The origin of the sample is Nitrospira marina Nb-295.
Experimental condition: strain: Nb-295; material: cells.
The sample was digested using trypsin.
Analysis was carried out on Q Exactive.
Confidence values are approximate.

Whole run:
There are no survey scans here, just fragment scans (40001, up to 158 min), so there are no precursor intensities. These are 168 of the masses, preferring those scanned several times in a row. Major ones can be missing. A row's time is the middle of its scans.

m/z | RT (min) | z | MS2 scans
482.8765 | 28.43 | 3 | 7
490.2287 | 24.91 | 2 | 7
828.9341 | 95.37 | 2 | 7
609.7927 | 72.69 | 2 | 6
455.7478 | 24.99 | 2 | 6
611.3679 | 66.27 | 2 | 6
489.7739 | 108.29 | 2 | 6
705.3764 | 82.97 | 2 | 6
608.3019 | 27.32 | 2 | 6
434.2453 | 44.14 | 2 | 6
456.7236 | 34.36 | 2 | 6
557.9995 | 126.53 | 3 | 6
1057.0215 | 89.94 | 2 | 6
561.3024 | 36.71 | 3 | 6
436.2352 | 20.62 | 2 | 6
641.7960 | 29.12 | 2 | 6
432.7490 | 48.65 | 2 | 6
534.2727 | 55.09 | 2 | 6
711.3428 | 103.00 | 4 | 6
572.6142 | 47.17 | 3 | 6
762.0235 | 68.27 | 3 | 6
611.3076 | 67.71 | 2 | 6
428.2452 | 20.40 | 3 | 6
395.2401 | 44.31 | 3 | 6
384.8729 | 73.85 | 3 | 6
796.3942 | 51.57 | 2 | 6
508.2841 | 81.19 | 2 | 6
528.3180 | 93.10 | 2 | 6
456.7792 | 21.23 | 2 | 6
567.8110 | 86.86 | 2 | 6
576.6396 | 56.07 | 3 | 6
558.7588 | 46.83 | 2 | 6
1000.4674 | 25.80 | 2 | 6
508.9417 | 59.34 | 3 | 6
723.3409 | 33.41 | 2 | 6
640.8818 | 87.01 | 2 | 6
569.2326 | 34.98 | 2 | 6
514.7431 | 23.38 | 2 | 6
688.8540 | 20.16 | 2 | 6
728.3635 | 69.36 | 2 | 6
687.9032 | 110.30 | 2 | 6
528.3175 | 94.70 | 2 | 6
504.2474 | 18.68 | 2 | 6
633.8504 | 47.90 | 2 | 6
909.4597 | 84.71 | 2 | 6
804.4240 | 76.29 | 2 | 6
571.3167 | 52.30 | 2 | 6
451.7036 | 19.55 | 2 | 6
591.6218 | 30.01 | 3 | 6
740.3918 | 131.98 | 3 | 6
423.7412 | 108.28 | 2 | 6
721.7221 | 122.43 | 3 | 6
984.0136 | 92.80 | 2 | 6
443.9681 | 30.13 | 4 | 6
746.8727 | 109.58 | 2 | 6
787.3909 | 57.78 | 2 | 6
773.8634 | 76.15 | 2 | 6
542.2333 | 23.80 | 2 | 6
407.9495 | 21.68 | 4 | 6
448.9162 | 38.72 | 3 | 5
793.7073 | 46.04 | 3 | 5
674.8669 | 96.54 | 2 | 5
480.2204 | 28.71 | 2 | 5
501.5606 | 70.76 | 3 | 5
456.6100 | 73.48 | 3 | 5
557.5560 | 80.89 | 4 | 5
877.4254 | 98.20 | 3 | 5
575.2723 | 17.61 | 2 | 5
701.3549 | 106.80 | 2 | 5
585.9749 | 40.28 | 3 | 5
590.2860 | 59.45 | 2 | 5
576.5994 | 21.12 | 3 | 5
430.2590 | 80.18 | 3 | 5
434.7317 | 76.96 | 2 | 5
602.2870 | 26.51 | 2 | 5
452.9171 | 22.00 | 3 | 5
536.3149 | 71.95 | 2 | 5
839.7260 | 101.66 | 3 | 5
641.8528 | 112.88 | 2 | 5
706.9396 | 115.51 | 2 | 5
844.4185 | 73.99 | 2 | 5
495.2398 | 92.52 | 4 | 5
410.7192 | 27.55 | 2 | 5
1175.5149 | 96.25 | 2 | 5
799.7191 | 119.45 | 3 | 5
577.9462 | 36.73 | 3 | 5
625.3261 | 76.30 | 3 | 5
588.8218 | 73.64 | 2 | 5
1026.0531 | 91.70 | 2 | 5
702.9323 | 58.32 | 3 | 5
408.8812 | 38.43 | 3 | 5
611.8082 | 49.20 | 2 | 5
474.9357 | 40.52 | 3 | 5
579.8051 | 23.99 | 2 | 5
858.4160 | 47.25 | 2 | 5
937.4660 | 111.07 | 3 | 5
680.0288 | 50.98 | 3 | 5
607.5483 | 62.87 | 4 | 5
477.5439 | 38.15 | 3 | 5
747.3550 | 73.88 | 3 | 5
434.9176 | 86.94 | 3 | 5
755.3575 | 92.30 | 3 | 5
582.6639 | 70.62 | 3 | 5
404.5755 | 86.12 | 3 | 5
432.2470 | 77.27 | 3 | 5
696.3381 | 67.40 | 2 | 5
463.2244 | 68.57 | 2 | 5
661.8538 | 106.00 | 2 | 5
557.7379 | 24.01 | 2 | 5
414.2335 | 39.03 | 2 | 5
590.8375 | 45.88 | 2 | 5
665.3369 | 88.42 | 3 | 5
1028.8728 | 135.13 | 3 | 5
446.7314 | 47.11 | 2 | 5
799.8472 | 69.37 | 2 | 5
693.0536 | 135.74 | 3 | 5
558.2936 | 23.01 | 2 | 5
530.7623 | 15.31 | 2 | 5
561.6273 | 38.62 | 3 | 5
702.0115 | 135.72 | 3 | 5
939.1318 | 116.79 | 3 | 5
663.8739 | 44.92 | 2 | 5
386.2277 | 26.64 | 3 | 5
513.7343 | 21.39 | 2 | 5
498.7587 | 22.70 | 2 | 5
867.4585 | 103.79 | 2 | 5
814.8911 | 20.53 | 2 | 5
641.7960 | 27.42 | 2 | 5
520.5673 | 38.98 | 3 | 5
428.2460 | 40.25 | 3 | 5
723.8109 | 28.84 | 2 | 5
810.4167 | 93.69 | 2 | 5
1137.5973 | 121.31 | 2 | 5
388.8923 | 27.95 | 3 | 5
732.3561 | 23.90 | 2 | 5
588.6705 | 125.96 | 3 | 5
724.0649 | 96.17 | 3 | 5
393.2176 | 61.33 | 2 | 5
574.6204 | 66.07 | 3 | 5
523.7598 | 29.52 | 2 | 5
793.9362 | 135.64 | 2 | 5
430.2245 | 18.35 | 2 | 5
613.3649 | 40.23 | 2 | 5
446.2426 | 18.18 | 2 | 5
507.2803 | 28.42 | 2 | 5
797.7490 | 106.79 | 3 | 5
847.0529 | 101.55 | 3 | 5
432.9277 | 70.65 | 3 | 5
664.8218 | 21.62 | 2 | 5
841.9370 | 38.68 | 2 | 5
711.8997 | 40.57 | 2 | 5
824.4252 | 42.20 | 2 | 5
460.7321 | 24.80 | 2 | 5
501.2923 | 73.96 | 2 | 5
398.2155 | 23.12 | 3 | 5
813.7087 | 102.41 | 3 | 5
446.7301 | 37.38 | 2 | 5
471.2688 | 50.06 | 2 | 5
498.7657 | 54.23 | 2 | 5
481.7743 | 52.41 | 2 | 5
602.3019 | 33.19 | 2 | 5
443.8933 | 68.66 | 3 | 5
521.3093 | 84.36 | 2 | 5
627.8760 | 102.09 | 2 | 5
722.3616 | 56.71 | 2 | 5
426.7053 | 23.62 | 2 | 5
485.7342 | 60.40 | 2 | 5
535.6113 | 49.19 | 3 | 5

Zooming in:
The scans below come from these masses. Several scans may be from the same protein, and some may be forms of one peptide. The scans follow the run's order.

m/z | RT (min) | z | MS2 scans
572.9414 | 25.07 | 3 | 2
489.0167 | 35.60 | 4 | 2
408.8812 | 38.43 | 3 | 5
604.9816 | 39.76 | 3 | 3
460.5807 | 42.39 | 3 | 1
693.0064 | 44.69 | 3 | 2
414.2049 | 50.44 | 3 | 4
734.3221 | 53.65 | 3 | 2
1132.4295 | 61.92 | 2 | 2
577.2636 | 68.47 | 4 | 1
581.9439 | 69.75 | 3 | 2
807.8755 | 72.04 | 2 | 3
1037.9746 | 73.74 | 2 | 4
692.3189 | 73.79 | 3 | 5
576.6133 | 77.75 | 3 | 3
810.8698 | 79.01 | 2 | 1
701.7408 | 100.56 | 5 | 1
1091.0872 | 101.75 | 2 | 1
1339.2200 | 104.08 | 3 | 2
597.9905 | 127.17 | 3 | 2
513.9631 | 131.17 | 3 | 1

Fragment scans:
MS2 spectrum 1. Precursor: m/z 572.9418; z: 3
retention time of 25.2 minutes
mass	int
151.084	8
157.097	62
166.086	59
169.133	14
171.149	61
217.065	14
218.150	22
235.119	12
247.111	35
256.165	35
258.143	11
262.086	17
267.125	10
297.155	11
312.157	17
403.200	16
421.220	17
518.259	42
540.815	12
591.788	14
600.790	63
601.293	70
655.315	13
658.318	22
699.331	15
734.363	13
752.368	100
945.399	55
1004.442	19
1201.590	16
Proposed peptide: GVVM[Oxidation]NPVDHPHGGGEGK[Methyl]
ID confidence: speculative, 35%
Alternative assignments: GVVM[Oxidation]NPVDHPHGGGE[Methyl]GK (speculative, 35%); something unlisted (speculative, 30%)
Annotation (top candidate): {"b2": 157.10, "y2": 218.15, "internal HP": 235.12, "internal VM[Oxidation]": 247.11, "b3": 256.17, "internal M[Oxidation]N": 262.09, "internal PVD": 312.16, "b4": 403.20, "y6": 518.26, "y12-H2O++": 591.79, "y12++": 600.79, "y12++ M+1": 601.29, "y7": 655.32, "y8-H2O": 734.36, "y8": 752.37}

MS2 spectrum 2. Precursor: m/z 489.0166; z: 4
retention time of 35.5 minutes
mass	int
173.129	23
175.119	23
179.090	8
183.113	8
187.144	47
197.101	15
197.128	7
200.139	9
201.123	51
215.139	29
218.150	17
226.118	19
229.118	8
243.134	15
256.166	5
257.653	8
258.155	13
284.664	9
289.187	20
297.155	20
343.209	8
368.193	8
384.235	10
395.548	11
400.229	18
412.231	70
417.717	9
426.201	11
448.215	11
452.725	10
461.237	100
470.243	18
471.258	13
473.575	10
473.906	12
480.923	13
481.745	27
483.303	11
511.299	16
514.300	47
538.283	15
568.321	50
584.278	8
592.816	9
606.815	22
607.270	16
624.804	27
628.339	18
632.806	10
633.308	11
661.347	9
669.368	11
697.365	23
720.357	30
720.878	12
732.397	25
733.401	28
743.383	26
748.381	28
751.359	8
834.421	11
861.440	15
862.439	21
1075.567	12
Proposed peptide: RTPGVGEHQLHINPQAAK
ID confidence: tentative, 50%
Alternative assignments: RTPGVGEHQIHINPQAAK (tentative, 50%)
Annotation (top candidate): {"y2-H2O": 200.14, "y2-NH3": 201.12, "y2": 218.15, "y5++": 257.65, "b2": 258.16, "b6++": 284.66, "y3": 289.19, "internal PQA": 297.16, "internal PQAA": 368.19, "a4": 384.24, "b4": 412.23, "b8++": 417.72, "b9++": 481.75, "a5": 483.30, "b5": 511.30, "y5": 514.30, "b10++": 538.28, "b6": 568.32, "b11++": 606.82, "y6": 628.34, "a7": 669.37, "b7": 697.37, "b8": 834.42, "b10": 1075.57}

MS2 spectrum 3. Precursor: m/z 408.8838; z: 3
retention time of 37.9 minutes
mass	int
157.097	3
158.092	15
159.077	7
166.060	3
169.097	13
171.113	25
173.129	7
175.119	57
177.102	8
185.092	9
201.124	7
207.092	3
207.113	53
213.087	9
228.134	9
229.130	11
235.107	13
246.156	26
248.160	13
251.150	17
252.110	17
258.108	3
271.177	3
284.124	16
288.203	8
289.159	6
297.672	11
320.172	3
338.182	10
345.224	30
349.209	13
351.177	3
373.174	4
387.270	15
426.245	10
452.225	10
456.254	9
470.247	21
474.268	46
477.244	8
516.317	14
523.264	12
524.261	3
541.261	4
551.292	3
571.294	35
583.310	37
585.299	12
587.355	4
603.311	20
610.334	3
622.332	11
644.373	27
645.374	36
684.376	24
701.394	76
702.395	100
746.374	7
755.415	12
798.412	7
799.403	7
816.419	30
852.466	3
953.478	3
Proposed peptide: SGIDPALTGTHR
ID confidence: firm, 99%
Annotation: {"y1-NH3": 158.09, "y1": 175.12, "internal DPA": 284.12, "b4": 373.17, "y4": 470.25, "b6": 541.26, "y5": 571.29, "y6": 684.38, "y7": 755.42, "y8": 852.47}

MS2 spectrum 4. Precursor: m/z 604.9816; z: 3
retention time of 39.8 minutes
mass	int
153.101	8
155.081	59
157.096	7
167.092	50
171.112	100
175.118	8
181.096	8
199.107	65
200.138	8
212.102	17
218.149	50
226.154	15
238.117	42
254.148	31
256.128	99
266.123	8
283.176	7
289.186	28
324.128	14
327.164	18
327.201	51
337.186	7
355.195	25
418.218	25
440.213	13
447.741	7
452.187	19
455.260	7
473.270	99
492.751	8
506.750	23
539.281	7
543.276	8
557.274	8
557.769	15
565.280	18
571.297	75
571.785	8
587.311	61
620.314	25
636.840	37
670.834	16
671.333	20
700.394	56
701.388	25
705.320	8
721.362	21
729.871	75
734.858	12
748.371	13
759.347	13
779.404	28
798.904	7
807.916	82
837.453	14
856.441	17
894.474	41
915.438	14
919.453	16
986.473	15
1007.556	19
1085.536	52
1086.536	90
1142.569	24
Proposed peptide: TPGVGEHQLHINP[Oxidation]QAAK
ID confidence: speculative, 25%
Alternative assignments: TPGVGEHQLH[Oxidation]INPQAAK (speculative, 25%); TPGVGEHQIH[Oxidation]INPQAAK (speculative, 25%); something unlisted (speculative, 25%)
Annotation (top candidate): {"internal PG": 155.08, "internal GV": 157.10, "a2": 171.11, "b2-H2O": 181.10, "b2": 199.11, "y2-H2O": 200.14, "y2": 218.15, "b3-H2O": 238.12, "internal PGV": 254.15, "b3": 256.13, "internal HQ": 266.12, "y3": 289.19, "internal GEH": 324.13, "a4": 327.20, "b4-H2O": 337.19, "b4": 355.20, "internal PGVGE": 440.21, "y8++": 447.74, "internal GEHQ": 452.19, "y16+++": 571.30, "y11++": 636.84, "y13-NH3++": 721.36, "y13++": 729.87, "y14++": 779.40, "y15-H2O++": 798.90, "y15++": 807.92, "y16++": 856.44, "y8": 894.47, "b9": 919.45, "y9": 1007.56}

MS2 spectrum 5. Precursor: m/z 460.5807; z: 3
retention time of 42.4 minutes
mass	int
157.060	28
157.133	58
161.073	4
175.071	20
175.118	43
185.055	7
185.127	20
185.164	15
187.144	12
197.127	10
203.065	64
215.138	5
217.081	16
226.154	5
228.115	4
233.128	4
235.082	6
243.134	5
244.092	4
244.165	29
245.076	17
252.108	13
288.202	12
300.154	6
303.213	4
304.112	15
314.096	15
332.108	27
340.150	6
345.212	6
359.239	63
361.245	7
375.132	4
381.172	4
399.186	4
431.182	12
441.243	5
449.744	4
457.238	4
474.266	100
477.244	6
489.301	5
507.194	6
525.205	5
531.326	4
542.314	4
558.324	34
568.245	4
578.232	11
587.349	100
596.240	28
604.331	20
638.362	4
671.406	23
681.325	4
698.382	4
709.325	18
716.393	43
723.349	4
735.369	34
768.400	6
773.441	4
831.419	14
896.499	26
Proposed peptide: NHGDTALIVNTPK
ID confidence: firm, 99%
Annotation: {"y2-H2O": 226.15, "b2-NH3": 235.08, "y2": 244.17, "b2": 252.11, "y3": 345.21, "y4-H2O": 441.24, "b5-H2O": 507.19, "b5": 525.21, "y5": 558.32, "a6": 568.25, "b6-H2O": 578.23, "b6": 596.24, "y6": 671.41, "a7": 681.33, "b7": 709.33}

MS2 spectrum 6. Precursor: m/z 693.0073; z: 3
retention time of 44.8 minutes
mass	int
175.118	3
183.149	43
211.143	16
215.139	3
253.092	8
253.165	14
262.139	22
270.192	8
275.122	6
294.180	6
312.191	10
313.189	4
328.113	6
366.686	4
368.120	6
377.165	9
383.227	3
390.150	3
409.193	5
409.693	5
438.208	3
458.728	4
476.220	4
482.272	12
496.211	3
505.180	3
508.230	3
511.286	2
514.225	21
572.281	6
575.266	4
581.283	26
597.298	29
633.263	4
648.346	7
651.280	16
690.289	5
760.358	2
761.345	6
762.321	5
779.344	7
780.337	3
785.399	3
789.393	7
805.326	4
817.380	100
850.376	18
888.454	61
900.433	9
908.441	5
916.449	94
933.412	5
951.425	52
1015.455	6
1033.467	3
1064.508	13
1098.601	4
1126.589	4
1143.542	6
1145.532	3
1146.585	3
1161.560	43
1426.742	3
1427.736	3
Proposed peptide: VRPDDYGIPITAQHHDDK
ID confidence: firm, 99%
Annotation: {"internal IP-CO": 183.15, "internal IP": 211.14, "internal IT": 215.14, "internal HD": 253.09, "y2": 262.14, "internal HH": 275.12, "internal PIT-H2O": 294.18, "internal PIT": 312.19, "internal PDD": 328.11, "internal HDD": 368.12, "y3": 377.17, "internal PITA": 383.23, "internal HHD": 390.15, "internal TAQH": 438.21, "b8++": 458.73, "y8++": 476.22, "y4-H2O": 496.21, "internal HHDD": 505.18, "internal PITAQ": 511.29, "y4": 514.23, "y10-H2O++": 572.28, "y10++": 581.28, "internal PITAQH": 648.35, "y5": 651.28, "y6-NH3": 762.32, "y6": 779.34, "y7": 850.38, "a8": 888.45, "b16++": 908.44, "b8": 916.45, "y8-H2O": 933.41, "y8": 951.43, "y9": 1064.51, "b10": 1126.59, "y10-H2O": 1143.54, "y10": 1161.56, "b13": 1426.74, "b13 M+1": 1427.74}

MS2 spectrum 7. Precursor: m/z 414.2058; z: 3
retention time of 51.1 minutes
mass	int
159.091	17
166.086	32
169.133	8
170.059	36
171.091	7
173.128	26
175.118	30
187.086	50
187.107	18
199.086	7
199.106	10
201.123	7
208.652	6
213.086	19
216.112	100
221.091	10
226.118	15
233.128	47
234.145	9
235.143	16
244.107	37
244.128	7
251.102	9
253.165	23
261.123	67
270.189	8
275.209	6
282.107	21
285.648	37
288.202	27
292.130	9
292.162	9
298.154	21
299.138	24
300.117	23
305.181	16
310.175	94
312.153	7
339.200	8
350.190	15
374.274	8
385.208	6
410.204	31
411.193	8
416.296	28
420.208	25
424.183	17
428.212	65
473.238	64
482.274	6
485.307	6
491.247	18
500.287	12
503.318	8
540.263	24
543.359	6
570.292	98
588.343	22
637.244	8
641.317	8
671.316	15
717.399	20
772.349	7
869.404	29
Proposed peptide: GWKPSDPYYK
ID confidence: firm, 98%
Annotation: {"imm(W)": 159.09, "a2": 216.11, "b2": 244.11, "internal PSD-H2O": 282.11, "y4++": 285.65, "y2-H2O": 292.16, "internal PSD": 300.12, "y2": 310.18, "internal PYY": 424.18, "internal KPSD": 428.21, "y3": 473.24, "y4": 570.29, "b6": 671.32, "y6": 772.35, "y7": 869.40}

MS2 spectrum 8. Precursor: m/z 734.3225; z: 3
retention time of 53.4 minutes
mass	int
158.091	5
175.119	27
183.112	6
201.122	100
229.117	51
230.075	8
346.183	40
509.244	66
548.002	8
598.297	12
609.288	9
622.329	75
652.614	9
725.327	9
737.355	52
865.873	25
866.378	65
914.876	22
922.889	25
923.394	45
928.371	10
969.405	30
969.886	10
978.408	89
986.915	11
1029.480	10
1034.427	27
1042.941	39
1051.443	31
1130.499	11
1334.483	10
Proposed peptide: VEQNYDH[Carbamidomethyl]QTYEDLYGNR
ID confidence: tentative, 60%
Alternative assignments: VEQNYD[Carbamidomethyl]HQTYEDLYGNR (speculative, 10%); VEQNYDHQTYE[Carbamidomethyl]DLYGNR (speculative, 5%); something unlisted (speculative, 25%)
Annotation (top candidate): {"y1-NH3": 158.09, "y1": 175.12, "a2": 201.12, "b2": 229.12, "y3": 346.18, "y4": 509.24, "y5": 622.33, "y6": 737.36, "y13++": 865.87, "y14++": 922.89, "y14++ M+1": 923.39, "y15-NH3++": 978.41, "y15++": 986.92, "y16-NH3++": 1042.94, "y16++": 1051.44, "y9": 1130.50}

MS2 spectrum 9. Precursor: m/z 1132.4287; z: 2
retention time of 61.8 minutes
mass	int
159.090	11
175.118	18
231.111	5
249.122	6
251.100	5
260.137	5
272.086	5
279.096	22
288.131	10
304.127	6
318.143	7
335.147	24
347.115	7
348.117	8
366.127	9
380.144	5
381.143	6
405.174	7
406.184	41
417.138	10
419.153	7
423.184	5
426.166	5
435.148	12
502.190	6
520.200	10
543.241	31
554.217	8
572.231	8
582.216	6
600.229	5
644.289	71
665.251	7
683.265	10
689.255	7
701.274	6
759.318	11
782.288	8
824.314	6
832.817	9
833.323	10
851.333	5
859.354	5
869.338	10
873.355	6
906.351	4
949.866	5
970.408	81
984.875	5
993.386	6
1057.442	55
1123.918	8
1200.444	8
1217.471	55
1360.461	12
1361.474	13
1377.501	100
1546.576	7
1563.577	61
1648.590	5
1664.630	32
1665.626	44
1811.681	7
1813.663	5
Proposed peptide: YDSSFTWC[Carbamidomethyl]C[Carbamidomethyl]SPNDTHAC[Carbamidomethyl]R
ID confidence: firm, 99%
Annotation: {"imm(W)": 159.09, "y1": 175.12, "internal FT-H2O": 231.11, "internal FT": 249.12, "a2": 251.10, "internal TW-CO": 260.14, "b2": 279.10, "internal TW": 288.13, "y2": 335.15, "internal WC[Carbamidomethyl]": 347.12, "b3-H2O": 348.12, "b3": 366.13, "y3": 406.18, "internal SSFT": 423.18, "b4-H2O": 435.15, "y4": 543.24, "a5": 572.23, "b5-H2O": 582.22, "b5": 600.23, "y5": 644.29, "b6-H2O": 683.27, "y11++": 689.26, "b6": 701.27, "y6": 759.32, "y12++": 782.29, "y13++": 832.82, "y13++ M+1": 833.32, "b7-H2O": 869.34, "y7": 873.36, "y14++": 906.35, "y15++": 949.87, "y8": 970.41, "y16-NH3++": 984.88, "y16++": 993.39, "y9": 1057.44, "parent-NH3++": 1123.92, "y10-NH3": 1200.44, "y10": 1217.47, "y11": 1377.50, "y12": 1563.58, "y13": 1664.63, "y13 M+1": 1665.63, "y14": 1811.68}

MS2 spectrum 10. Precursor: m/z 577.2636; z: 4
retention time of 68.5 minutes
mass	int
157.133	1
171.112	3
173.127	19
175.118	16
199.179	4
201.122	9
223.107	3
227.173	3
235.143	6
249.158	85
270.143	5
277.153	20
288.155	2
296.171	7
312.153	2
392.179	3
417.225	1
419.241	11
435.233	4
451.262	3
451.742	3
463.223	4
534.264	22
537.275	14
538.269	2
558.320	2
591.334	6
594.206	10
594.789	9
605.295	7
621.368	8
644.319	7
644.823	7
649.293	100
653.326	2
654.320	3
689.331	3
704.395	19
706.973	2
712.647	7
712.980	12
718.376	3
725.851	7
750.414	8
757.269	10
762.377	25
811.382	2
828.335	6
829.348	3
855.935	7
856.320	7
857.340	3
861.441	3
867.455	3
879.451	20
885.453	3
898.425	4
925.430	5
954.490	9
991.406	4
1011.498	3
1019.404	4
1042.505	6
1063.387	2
Proposed peptide: GINDGDYVYVDGNPVDRPYR with a sodium ion in place of a proton (+21.982 Da); the site is not settled
ID confidence: good, 90%
Annotation: {"b2": 171.11, "y1": 175.12, "y4++": 296.17, "y3-H2O": 417.23, "y3": 435.23, "y7++": 451.74, "y9++": 537.28, "y4": 591.33, "b6": 594.21, "y10++": 594.79, "y11++": 644.32, "y11++ M+1": 644.82, "y5-NH3": 689.33, "y18+++": 712.65, "y18+++ M+1": 712.98, "y12++": 725.85, "b7": 757.27, "y7-NH3": 885.45, "y15++": 925.43, "a9": 991.41, "b9": 1019.40}

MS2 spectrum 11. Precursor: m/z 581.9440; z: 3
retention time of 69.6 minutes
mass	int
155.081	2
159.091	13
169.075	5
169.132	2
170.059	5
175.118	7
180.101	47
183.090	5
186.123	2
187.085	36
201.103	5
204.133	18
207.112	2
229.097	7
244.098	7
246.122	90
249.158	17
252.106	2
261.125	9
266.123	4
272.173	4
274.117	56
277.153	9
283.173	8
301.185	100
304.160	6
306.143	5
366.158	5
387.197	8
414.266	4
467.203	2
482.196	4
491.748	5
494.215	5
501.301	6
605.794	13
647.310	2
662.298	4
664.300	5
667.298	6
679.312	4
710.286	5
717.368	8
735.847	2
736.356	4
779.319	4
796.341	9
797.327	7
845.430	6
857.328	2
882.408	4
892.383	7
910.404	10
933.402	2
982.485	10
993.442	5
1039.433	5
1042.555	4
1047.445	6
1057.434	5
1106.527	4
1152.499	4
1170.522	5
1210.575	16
Proposed peptide: SWLM[Oxidation]PMHQTDSLPGK
ID confidence: firm, 99%
Annotation: {"internal PG": 155.08, "imm(W)": 159.09, "y2-H2O": 186.12, "y2": 204.13, "a2": 246.12, "internal LM[Oxidation]": 261.13, "internal HQ": 266.12, "b2": 274.12, "y3-H2O": 283.17, "y3": 301.19, "internal PMH": 366.16, "b3": 387.20, "y4": 414.27, "internal HQTD": 482.20, "y9++": 491.75, "internal PMHQ": 494.22, "y5": 501.30, "y11++": 605.79, "y12-CH4SO++": 647.31, "y12++": 679.31, "internal PMHQTD": 710.29, "y7": 717.37, "y13++": 735.85, "y8": 845.43, "y9": 982.49, "y11": 1210.58}

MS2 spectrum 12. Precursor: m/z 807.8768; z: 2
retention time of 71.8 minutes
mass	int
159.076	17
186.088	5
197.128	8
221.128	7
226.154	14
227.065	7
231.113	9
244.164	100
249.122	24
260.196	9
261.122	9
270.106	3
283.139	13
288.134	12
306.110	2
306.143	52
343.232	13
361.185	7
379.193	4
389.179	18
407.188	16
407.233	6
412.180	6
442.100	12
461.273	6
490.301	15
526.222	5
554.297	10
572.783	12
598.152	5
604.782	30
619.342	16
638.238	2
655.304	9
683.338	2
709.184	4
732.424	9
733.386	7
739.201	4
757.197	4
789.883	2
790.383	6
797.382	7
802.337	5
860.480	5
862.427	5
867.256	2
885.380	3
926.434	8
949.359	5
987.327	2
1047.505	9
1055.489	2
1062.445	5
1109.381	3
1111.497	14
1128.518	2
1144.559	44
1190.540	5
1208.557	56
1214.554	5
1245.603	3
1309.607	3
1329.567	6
Proposed peptide: TGFTPGQENEFM[Oxidation]IK
ID confidence: firm, 99%
Annotation: {"b2": 159.08, "y2": 260.20, "internal PGQ": 283.14, "b3-H2O": 288.13, "b3": 306.14, "y3-CH4SO": 343.23, "b4-H2O": 389.18, "b4": 407.19, "y3": 407.23, "internal PGQE": 412.18, "y4-CH4SO": 490.30, "internal PGQEN": 526.22, "y4": 554.30, "y10-CH4SO++": 572.78, "y10++": 604.78, "y5-CH4SO": 619.34, "y11++": 655.30, "y5": 683.34, "y6-CH4SO": 733.39, "y6": 797.38, "y7-CH4SO": 862.43, "y7": 926.43, "y9-CH4SO": 1047.51, "y9": 1111.50, "y10-CH4SO": 1144.56, "y10-H2O": 1190.54, "y10": 1208.56, "y11-CH4SO": 1245.60, "y11": 1309.61}

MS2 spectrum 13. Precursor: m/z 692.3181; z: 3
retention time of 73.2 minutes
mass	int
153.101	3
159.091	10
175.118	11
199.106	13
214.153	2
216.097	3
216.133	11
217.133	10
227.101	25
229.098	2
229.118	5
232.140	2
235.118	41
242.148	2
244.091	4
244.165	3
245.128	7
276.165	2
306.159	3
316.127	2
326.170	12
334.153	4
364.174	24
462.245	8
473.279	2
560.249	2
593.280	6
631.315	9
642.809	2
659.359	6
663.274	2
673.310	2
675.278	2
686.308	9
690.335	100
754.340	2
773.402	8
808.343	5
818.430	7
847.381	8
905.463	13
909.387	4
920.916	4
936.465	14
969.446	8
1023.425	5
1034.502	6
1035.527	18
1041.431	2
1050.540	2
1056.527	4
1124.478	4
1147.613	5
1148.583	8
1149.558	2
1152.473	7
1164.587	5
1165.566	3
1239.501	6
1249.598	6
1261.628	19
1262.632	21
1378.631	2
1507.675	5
Proposed peptide: HPFWEETNESKPMWTR
ID confidence: firm, 99%
Annotation: {"imm(W)": 159.09, "y1": 175.12, "internal TN": 216.10, "internal SK": 216.13, "internal PF-CO": 217.13, "internal PM": 229.10, "b2": 235.12, "internal NE": 244.09, "internal PF": 245.13, "y2": 276.17, "internal FW-CO": 306.16, "internal WE": 316.13, "internal FW": 334.15, "b3-H2O": 364.17, "y3": 462.25, "internal PFWE": 560.25, "y4": 593.28, "y5-NH3": 673.31, "parent-H2O+++": 686.31, "y5": 690.34, "y12++": 754.34, "b6-H2O": 808.34, "y6": 818.43, "y13++": 847.38, "y7": 905.46, "b7-H2O": 909.39, "y14++": 920.92, "y15++": 969.45, "b8-H2O": 1023.43, "y8": 1034.50, "b8": 1041.43, "b9-H2O": 1152.47, "b10-H2O": 1239.50, "y10": 1249.60, "y11": 1378.63, "y12": 1507.68}

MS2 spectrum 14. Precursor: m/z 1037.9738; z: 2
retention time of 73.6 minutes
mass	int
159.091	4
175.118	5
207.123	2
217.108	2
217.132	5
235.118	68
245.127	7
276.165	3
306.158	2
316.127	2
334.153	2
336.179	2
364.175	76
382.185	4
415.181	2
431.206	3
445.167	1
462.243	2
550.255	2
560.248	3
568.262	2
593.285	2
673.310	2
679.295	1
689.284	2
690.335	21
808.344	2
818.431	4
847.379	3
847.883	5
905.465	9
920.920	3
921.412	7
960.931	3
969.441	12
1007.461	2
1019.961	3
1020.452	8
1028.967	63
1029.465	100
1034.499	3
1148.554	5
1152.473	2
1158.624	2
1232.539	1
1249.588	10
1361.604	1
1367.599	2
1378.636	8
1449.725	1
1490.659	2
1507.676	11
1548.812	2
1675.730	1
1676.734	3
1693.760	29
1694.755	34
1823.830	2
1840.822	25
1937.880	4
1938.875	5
Same neutral mass as scan 13, in a different charge state and at about the same time. Shared peaks include that scan's y7, y8, y10, y11, y12, y13++, y14++ and y15++.
Proposed peptide: HPFWEETNESKPMWTR
ID confidence: firm, 99%
Annotation: {"imm(W)": 159.09, "y1": 175.12, "a2": 207.12, "b2-H2O": 217.11, "internal PF-CO": 217.13, "b2": 235.12, "internal PF": 245.13, "y2": 276.17, "internal FW-CO": 306.16, "internal WE": 316.13, "internal FW": 334.15, "b3-H2O": 364.18, "b3": 382.19, "internal PMW": 415.18, "internal PFW": 431.21, "internal WEE": 445.17, "y3": 462.24, "b4-H2O": 550.26, "internal PFWE": 560.25, "b4": 568.26, "y4": 593.29, "y5-NH3": 673.31, "b5-H2O": 679.30, "y5": 690.34, "b6-H2O": 808.34, "y6": 818.43, "y13++": 847.38, "y13++ M+1": 847.88, "y7": 905.47, "y14++": 920.92, "y15-NH3++": 960.93, "y15++": 969.44, "parent-H2O++": 1028.97, "parent-NH3++": 1029.47, "y8": 1034.50, "y9": 1148.55, "b9-H2O": 1152.47, "y10": 1249.59, "y11-NH3": 1361.60, "b11-H2O": 1367.60, "y11": 1378.64, "y12-NH3": 1490.66, "y12": 1507.68, "y13-H2O": 1675.73, "y13-NH3": 1676.73, "y13": 1693.76, "y13 M+1": 1694.76, "y14": 1840.82, "y15": 1937.88, "y15 M+1": 1938.88}

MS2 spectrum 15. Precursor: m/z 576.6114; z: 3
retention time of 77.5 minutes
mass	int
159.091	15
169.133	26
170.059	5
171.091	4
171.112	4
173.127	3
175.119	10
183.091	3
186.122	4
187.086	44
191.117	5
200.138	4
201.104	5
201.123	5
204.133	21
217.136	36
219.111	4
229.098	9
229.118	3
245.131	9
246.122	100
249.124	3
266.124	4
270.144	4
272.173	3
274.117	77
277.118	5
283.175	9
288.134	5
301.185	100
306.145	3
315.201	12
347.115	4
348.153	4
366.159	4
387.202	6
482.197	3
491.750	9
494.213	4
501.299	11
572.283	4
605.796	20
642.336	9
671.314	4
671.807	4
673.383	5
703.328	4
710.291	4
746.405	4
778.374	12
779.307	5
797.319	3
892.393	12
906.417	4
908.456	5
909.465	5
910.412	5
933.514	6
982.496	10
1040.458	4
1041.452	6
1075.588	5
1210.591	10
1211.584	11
Against scan 11, the neutral mass is about 16.00 Da lighter. The peaks in common include scan 11's b3, y2, y3, y5, y9, y9++, y11 and y11++. Moved by the same mass, divided by the ion's charge: scan 11's y12++ to 671.31.
Proposed peptide: SWLMPMHQTDSLPGK
ID confidence: firm, 98%
Annotation: {"imm(W)": 159.09, "internal SL-CO": 173.13, "y2-H2O": 186.12, "internal MP-CO": 201.10, "internal SL": 201.12, "y2": 204.13, "internal LM-CO": 217.14, "internal MP": 229.10, "internal LM": 245.13, "a2": 246.12, "internal HQ": 266.12, "b2": 274.12, "y3-H2O": 283.18, "y3": 301.19, "internal PMH": 366.16, "b3": 387.20, "internal HQTD": 482.20, "y9++": 491.75, "internal PMHQ": 494.21, "y5": 501.30, "y11++": 605.80, "y12++": 671.31, "internal PMHQTD": 710.29, "y9": 982.50, "y11": 1210.59, "y11 M+1": 1211.58}

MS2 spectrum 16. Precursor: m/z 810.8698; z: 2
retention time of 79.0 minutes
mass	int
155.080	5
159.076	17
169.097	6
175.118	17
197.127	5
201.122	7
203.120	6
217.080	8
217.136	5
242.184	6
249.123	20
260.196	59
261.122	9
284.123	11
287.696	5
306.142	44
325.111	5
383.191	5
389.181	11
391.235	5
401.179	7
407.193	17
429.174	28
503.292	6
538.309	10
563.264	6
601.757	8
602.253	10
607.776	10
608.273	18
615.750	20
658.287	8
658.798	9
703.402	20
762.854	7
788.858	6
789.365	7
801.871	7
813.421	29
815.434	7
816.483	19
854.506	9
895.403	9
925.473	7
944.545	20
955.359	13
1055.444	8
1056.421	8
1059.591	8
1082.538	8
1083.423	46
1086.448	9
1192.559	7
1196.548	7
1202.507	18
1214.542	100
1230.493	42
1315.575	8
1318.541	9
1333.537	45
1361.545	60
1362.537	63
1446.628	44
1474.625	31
Compared with scan 12, this peptide measures about 5.99 Da heavier. Shared peaks include that scan's b2, b3, b4 and y2. Shifted by that mass, divided by the ion's charge: that scan's y10 to 1214.54, y10++ to 607.78, y11 to 1315.58.
Proposed peptide: TGFTPGQENEFMIK + a sodium ion in place of a proton (+21.982 Da) (site open)
ID confidence: good, 90%
Annotation: {"internal PG": 155.08, "b2": 159.08, "y2-H2O": 242.18, "internal FT": 249.12, "y2": 260.20, "b3": 306.14, "b4-H2O": 389.18, "y3": 391.24, "b4": 407.19, "y4": 538.31, "y10++": 607.78, "parent-H2O++": 801.87, "a10": 1055.44, "b10": 1083.42, "y10-H2O": 1196.55, "a11": 1202.51, "y10": 1214.54, "b11": 1230.49, "y11": 1315.58, "a12": 1333.54, "b12": 1361.55, "b12 M+1": 1362.54, "a13": 1446.63, "b13": 1474.63}

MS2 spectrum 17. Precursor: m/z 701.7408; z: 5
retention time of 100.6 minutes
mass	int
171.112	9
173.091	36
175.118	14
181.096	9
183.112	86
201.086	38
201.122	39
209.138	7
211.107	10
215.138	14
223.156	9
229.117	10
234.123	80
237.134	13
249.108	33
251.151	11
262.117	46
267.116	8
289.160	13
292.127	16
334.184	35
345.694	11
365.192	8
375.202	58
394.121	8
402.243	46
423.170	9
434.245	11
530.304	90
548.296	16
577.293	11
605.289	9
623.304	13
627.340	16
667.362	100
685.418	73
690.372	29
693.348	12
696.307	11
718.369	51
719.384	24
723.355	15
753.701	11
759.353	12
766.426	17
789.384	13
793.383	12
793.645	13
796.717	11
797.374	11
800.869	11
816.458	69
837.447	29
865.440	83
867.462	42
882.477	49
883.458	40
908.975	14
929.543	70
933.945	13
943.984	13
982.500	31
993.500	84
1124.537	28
Proposed peptide: no reliable match

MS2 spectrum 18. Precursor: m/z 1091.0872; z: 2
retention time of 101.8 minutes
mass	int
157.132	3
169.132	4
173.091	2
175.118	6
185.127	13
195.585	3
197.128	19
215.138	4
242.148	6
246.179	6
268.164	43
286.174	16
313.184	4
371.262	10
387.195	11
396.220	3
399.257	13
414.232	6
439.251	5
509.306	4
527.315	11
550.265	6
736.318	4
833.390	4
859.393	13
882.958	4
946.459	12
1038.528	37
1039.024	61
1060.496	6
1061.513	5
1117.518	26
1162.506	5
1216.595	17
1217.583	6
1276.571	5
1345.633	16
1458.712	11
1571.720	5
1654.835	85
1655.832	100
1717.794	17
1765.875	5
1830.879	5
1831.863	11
Proposed peptide: LTALQPVIEVGNPLGEYPDR
ID confidence: good, 90%
Annotation: {"internal AL-CO": 157.13, "internal TA": 173.09, "y1": 175.12, "internal AL": 185.13, "b2-H2O": 197.13, "b2": 215.14, "internal LQ": 242.15, "b3-H2O": 268.16, "b3": 286.17, "internal ALQ": 313.18, "a4": 371.26, "y3": 387.20, "b4": 399.26, "internal TALQ": 414.23, "internal PVIE": 439.25, "b5-H2O": 509.31, "b5": 527.32, "y4": 550.27, "y6": 736.32, "y8": 946.46, "y9": 1060.50, "y10": 1117.52, "y11": 1216.60, "y12": 1345.63, "y13": 1458.71, "y15": 1654.84, "y15 M+1": 1655.83, "y16-NH3": 1765.88}

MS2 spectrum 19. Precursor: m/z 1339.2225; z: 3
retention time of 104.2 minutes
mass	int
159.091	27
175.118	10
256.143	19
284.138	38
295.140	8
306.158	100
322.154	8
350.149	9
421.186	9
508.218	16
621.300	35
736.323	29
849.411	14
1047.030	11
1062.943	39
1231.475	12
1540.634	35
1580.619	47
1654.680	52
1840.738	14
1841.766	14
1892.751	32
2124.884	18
Proposed peptide: none found

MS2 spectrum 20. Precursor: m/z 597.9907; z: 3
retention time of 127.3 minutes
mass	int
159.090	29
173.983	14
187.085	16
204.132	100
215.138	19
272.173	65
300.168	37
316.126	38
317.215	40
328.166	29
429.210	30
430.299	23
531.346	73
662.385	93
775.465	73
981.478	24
Proposed peptide: IWEVTTGTELMTLLGK
ID confidence: firm, 99%
Annotation: {"imm(W)": 159.09, "y2": 204.13, "internal TL": 215.14, "a2": 272.17, "b2": 300.17, "internal WE": 316.13, "y3": 317.22, "b3": 429.21, "y4": 430.30, "y5": 531.35, "y6": 662.39, "y7": 775.47}

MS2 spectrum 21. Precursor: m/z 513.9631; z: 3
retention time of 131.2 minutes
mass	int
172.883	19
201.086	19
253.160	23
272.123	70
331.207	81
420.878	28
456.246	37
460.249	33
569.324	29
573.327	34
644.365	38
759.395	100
Proposed peptide: AEAALLLIDAVEGVR
ID confidence: good, 90%
Annotation: {"b2": 201.09, "b3": 272.12, "y3": 331.21, "b5": 456.25, "y4": 460.25, "b6": 569.32}

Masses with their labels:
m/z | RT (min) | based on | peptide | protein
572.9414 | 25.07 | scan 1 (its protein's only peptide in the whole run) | GVVM[Oxidation]NPVDHPHGGGEGK[Methyl] (only a guess) | rplB, if the peptide is right (rests on one peptide)
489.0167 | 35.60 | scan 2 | RTPGVGEHQLHINPQAAK (I or L uncertain) | Putative Nitrite oxidoreductase, alpha subunit (A0A0K2GIJ5)
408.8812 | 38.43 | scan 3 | SGIDPALTGTHR | a variant or close relative of Putative Nitrite oxidoreductase, alpha subunit (A0A0K2GIJ5)
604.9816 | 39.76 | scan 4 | TPGVGEHQLHINP[Oxidation]QAAK (only a guess) | Putative Nitrite oxidoreductase, alpha subunit (A0A0K2GIJ5), if the peptide is right
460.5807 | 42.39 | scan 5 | NHGDTALIVNTPK | Putative Nitrite oxidoreductase, alpha subunit (A0A0K2GIJ5)
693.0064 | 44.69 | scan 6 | VRPDDYGIPITAQHHDDK | a variant or close relative of Putative Nitrite oxidoreductase, alpha subunit (A0A0K2GIJ5)
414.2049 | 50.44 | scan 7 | GWKPSDPYYK | Putative Nitrite oxidoreductase, alpha subunit (A0A0K2GIJ5)
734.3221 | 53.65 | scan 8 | VEQNYDH[Carbamidomethyl]QTYEDLYGNR (uncertain) | Putative Nitrite oxidoreductase, alpha subunit (A0A0K2GIJ5), if the peptide is right
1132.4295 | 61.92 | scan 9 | YDSSFTWC[Carbamidomethyl]C[Carbamidomethyl]SPNDTHAC[Carbamidomethyl]R | Putative Nitrite oxidoreductase, alpha subunit (A0A0K2GIJ5)
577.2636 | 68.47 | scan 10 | GINDGDYVYVDGNPVDRPYR + a sodium ion in place of a proton (+21.982 Da) (site open) | Putative Nitrite oxidoreductase, alpha subunit (A0A0K2GIJ5)
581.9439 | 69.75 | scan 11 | SWLM[Oxidation]PMHQTDSLPGK | Putative Nitrite oxidoreductase, alpha subunit (A0A0K2GIJ5)
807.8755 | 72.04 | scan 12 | TGFTPGQENEFM[Oxidation]IK | Putative Nitrite oxidoreductase, alpha subunit (A0A0K2GIJ5)
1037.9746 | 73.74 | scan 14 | HPFWEETNESKPMWTR | Putative Nitrite oxidoreductase, alpha subunit (A0A0K2GIJ5)
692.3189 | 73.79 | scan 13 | HPFWEETNESKPMWTR | Putative Nitrite oxidoreductase, alpha subunit (A0A0K2GIJ5)
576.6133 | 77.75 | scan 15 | SWLMPMHQTDSLPGK | Putative Nitrite oxidoreductase, alpha subunit (A0A0K2GIJ5)
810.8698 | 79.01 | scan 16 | TGFTPGQENEFMIK and a sodium ion in place of a proton (+21.982 Da), position not fixed by the fragments | Putative Nitrite oxidoreductase, alpha subunit (A0A0K2GIJ5)
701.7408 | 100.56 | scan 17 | unknown | -
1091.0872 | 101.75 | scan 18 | LTALQPVIEVGNPLGEYPDR | a variant or close relative of Putative Nitrite oxidoreductase, alpha subunit (A0A0K2GIJ5)
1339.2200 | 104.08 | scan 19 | unknown | -
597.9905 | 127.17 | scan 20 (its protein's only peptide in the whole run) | IWEVTTGTELMTLLGK | Uncharacterized protein (A0A0K2GGD6) (rests on one peptide)
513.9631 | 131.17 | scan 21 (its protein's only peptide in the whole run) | AEAALLLIDAVEGVR | sulfate adenylyltransferase (A0ABM8QM90) (rests on one peptide)

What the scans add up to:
- Scans 2, 3, 5, 6, 7, 9, 10, 11, 12, 13, 14, 15, 16 and 18: 11 peptides of Putative Nitrite oxidoreductase, alpha subunit (NITMOv2_4033, A0A0K2GIJ5, Nitrospira moscoviensis) or of its close relatives. Scans 4 and 8 may belong here too.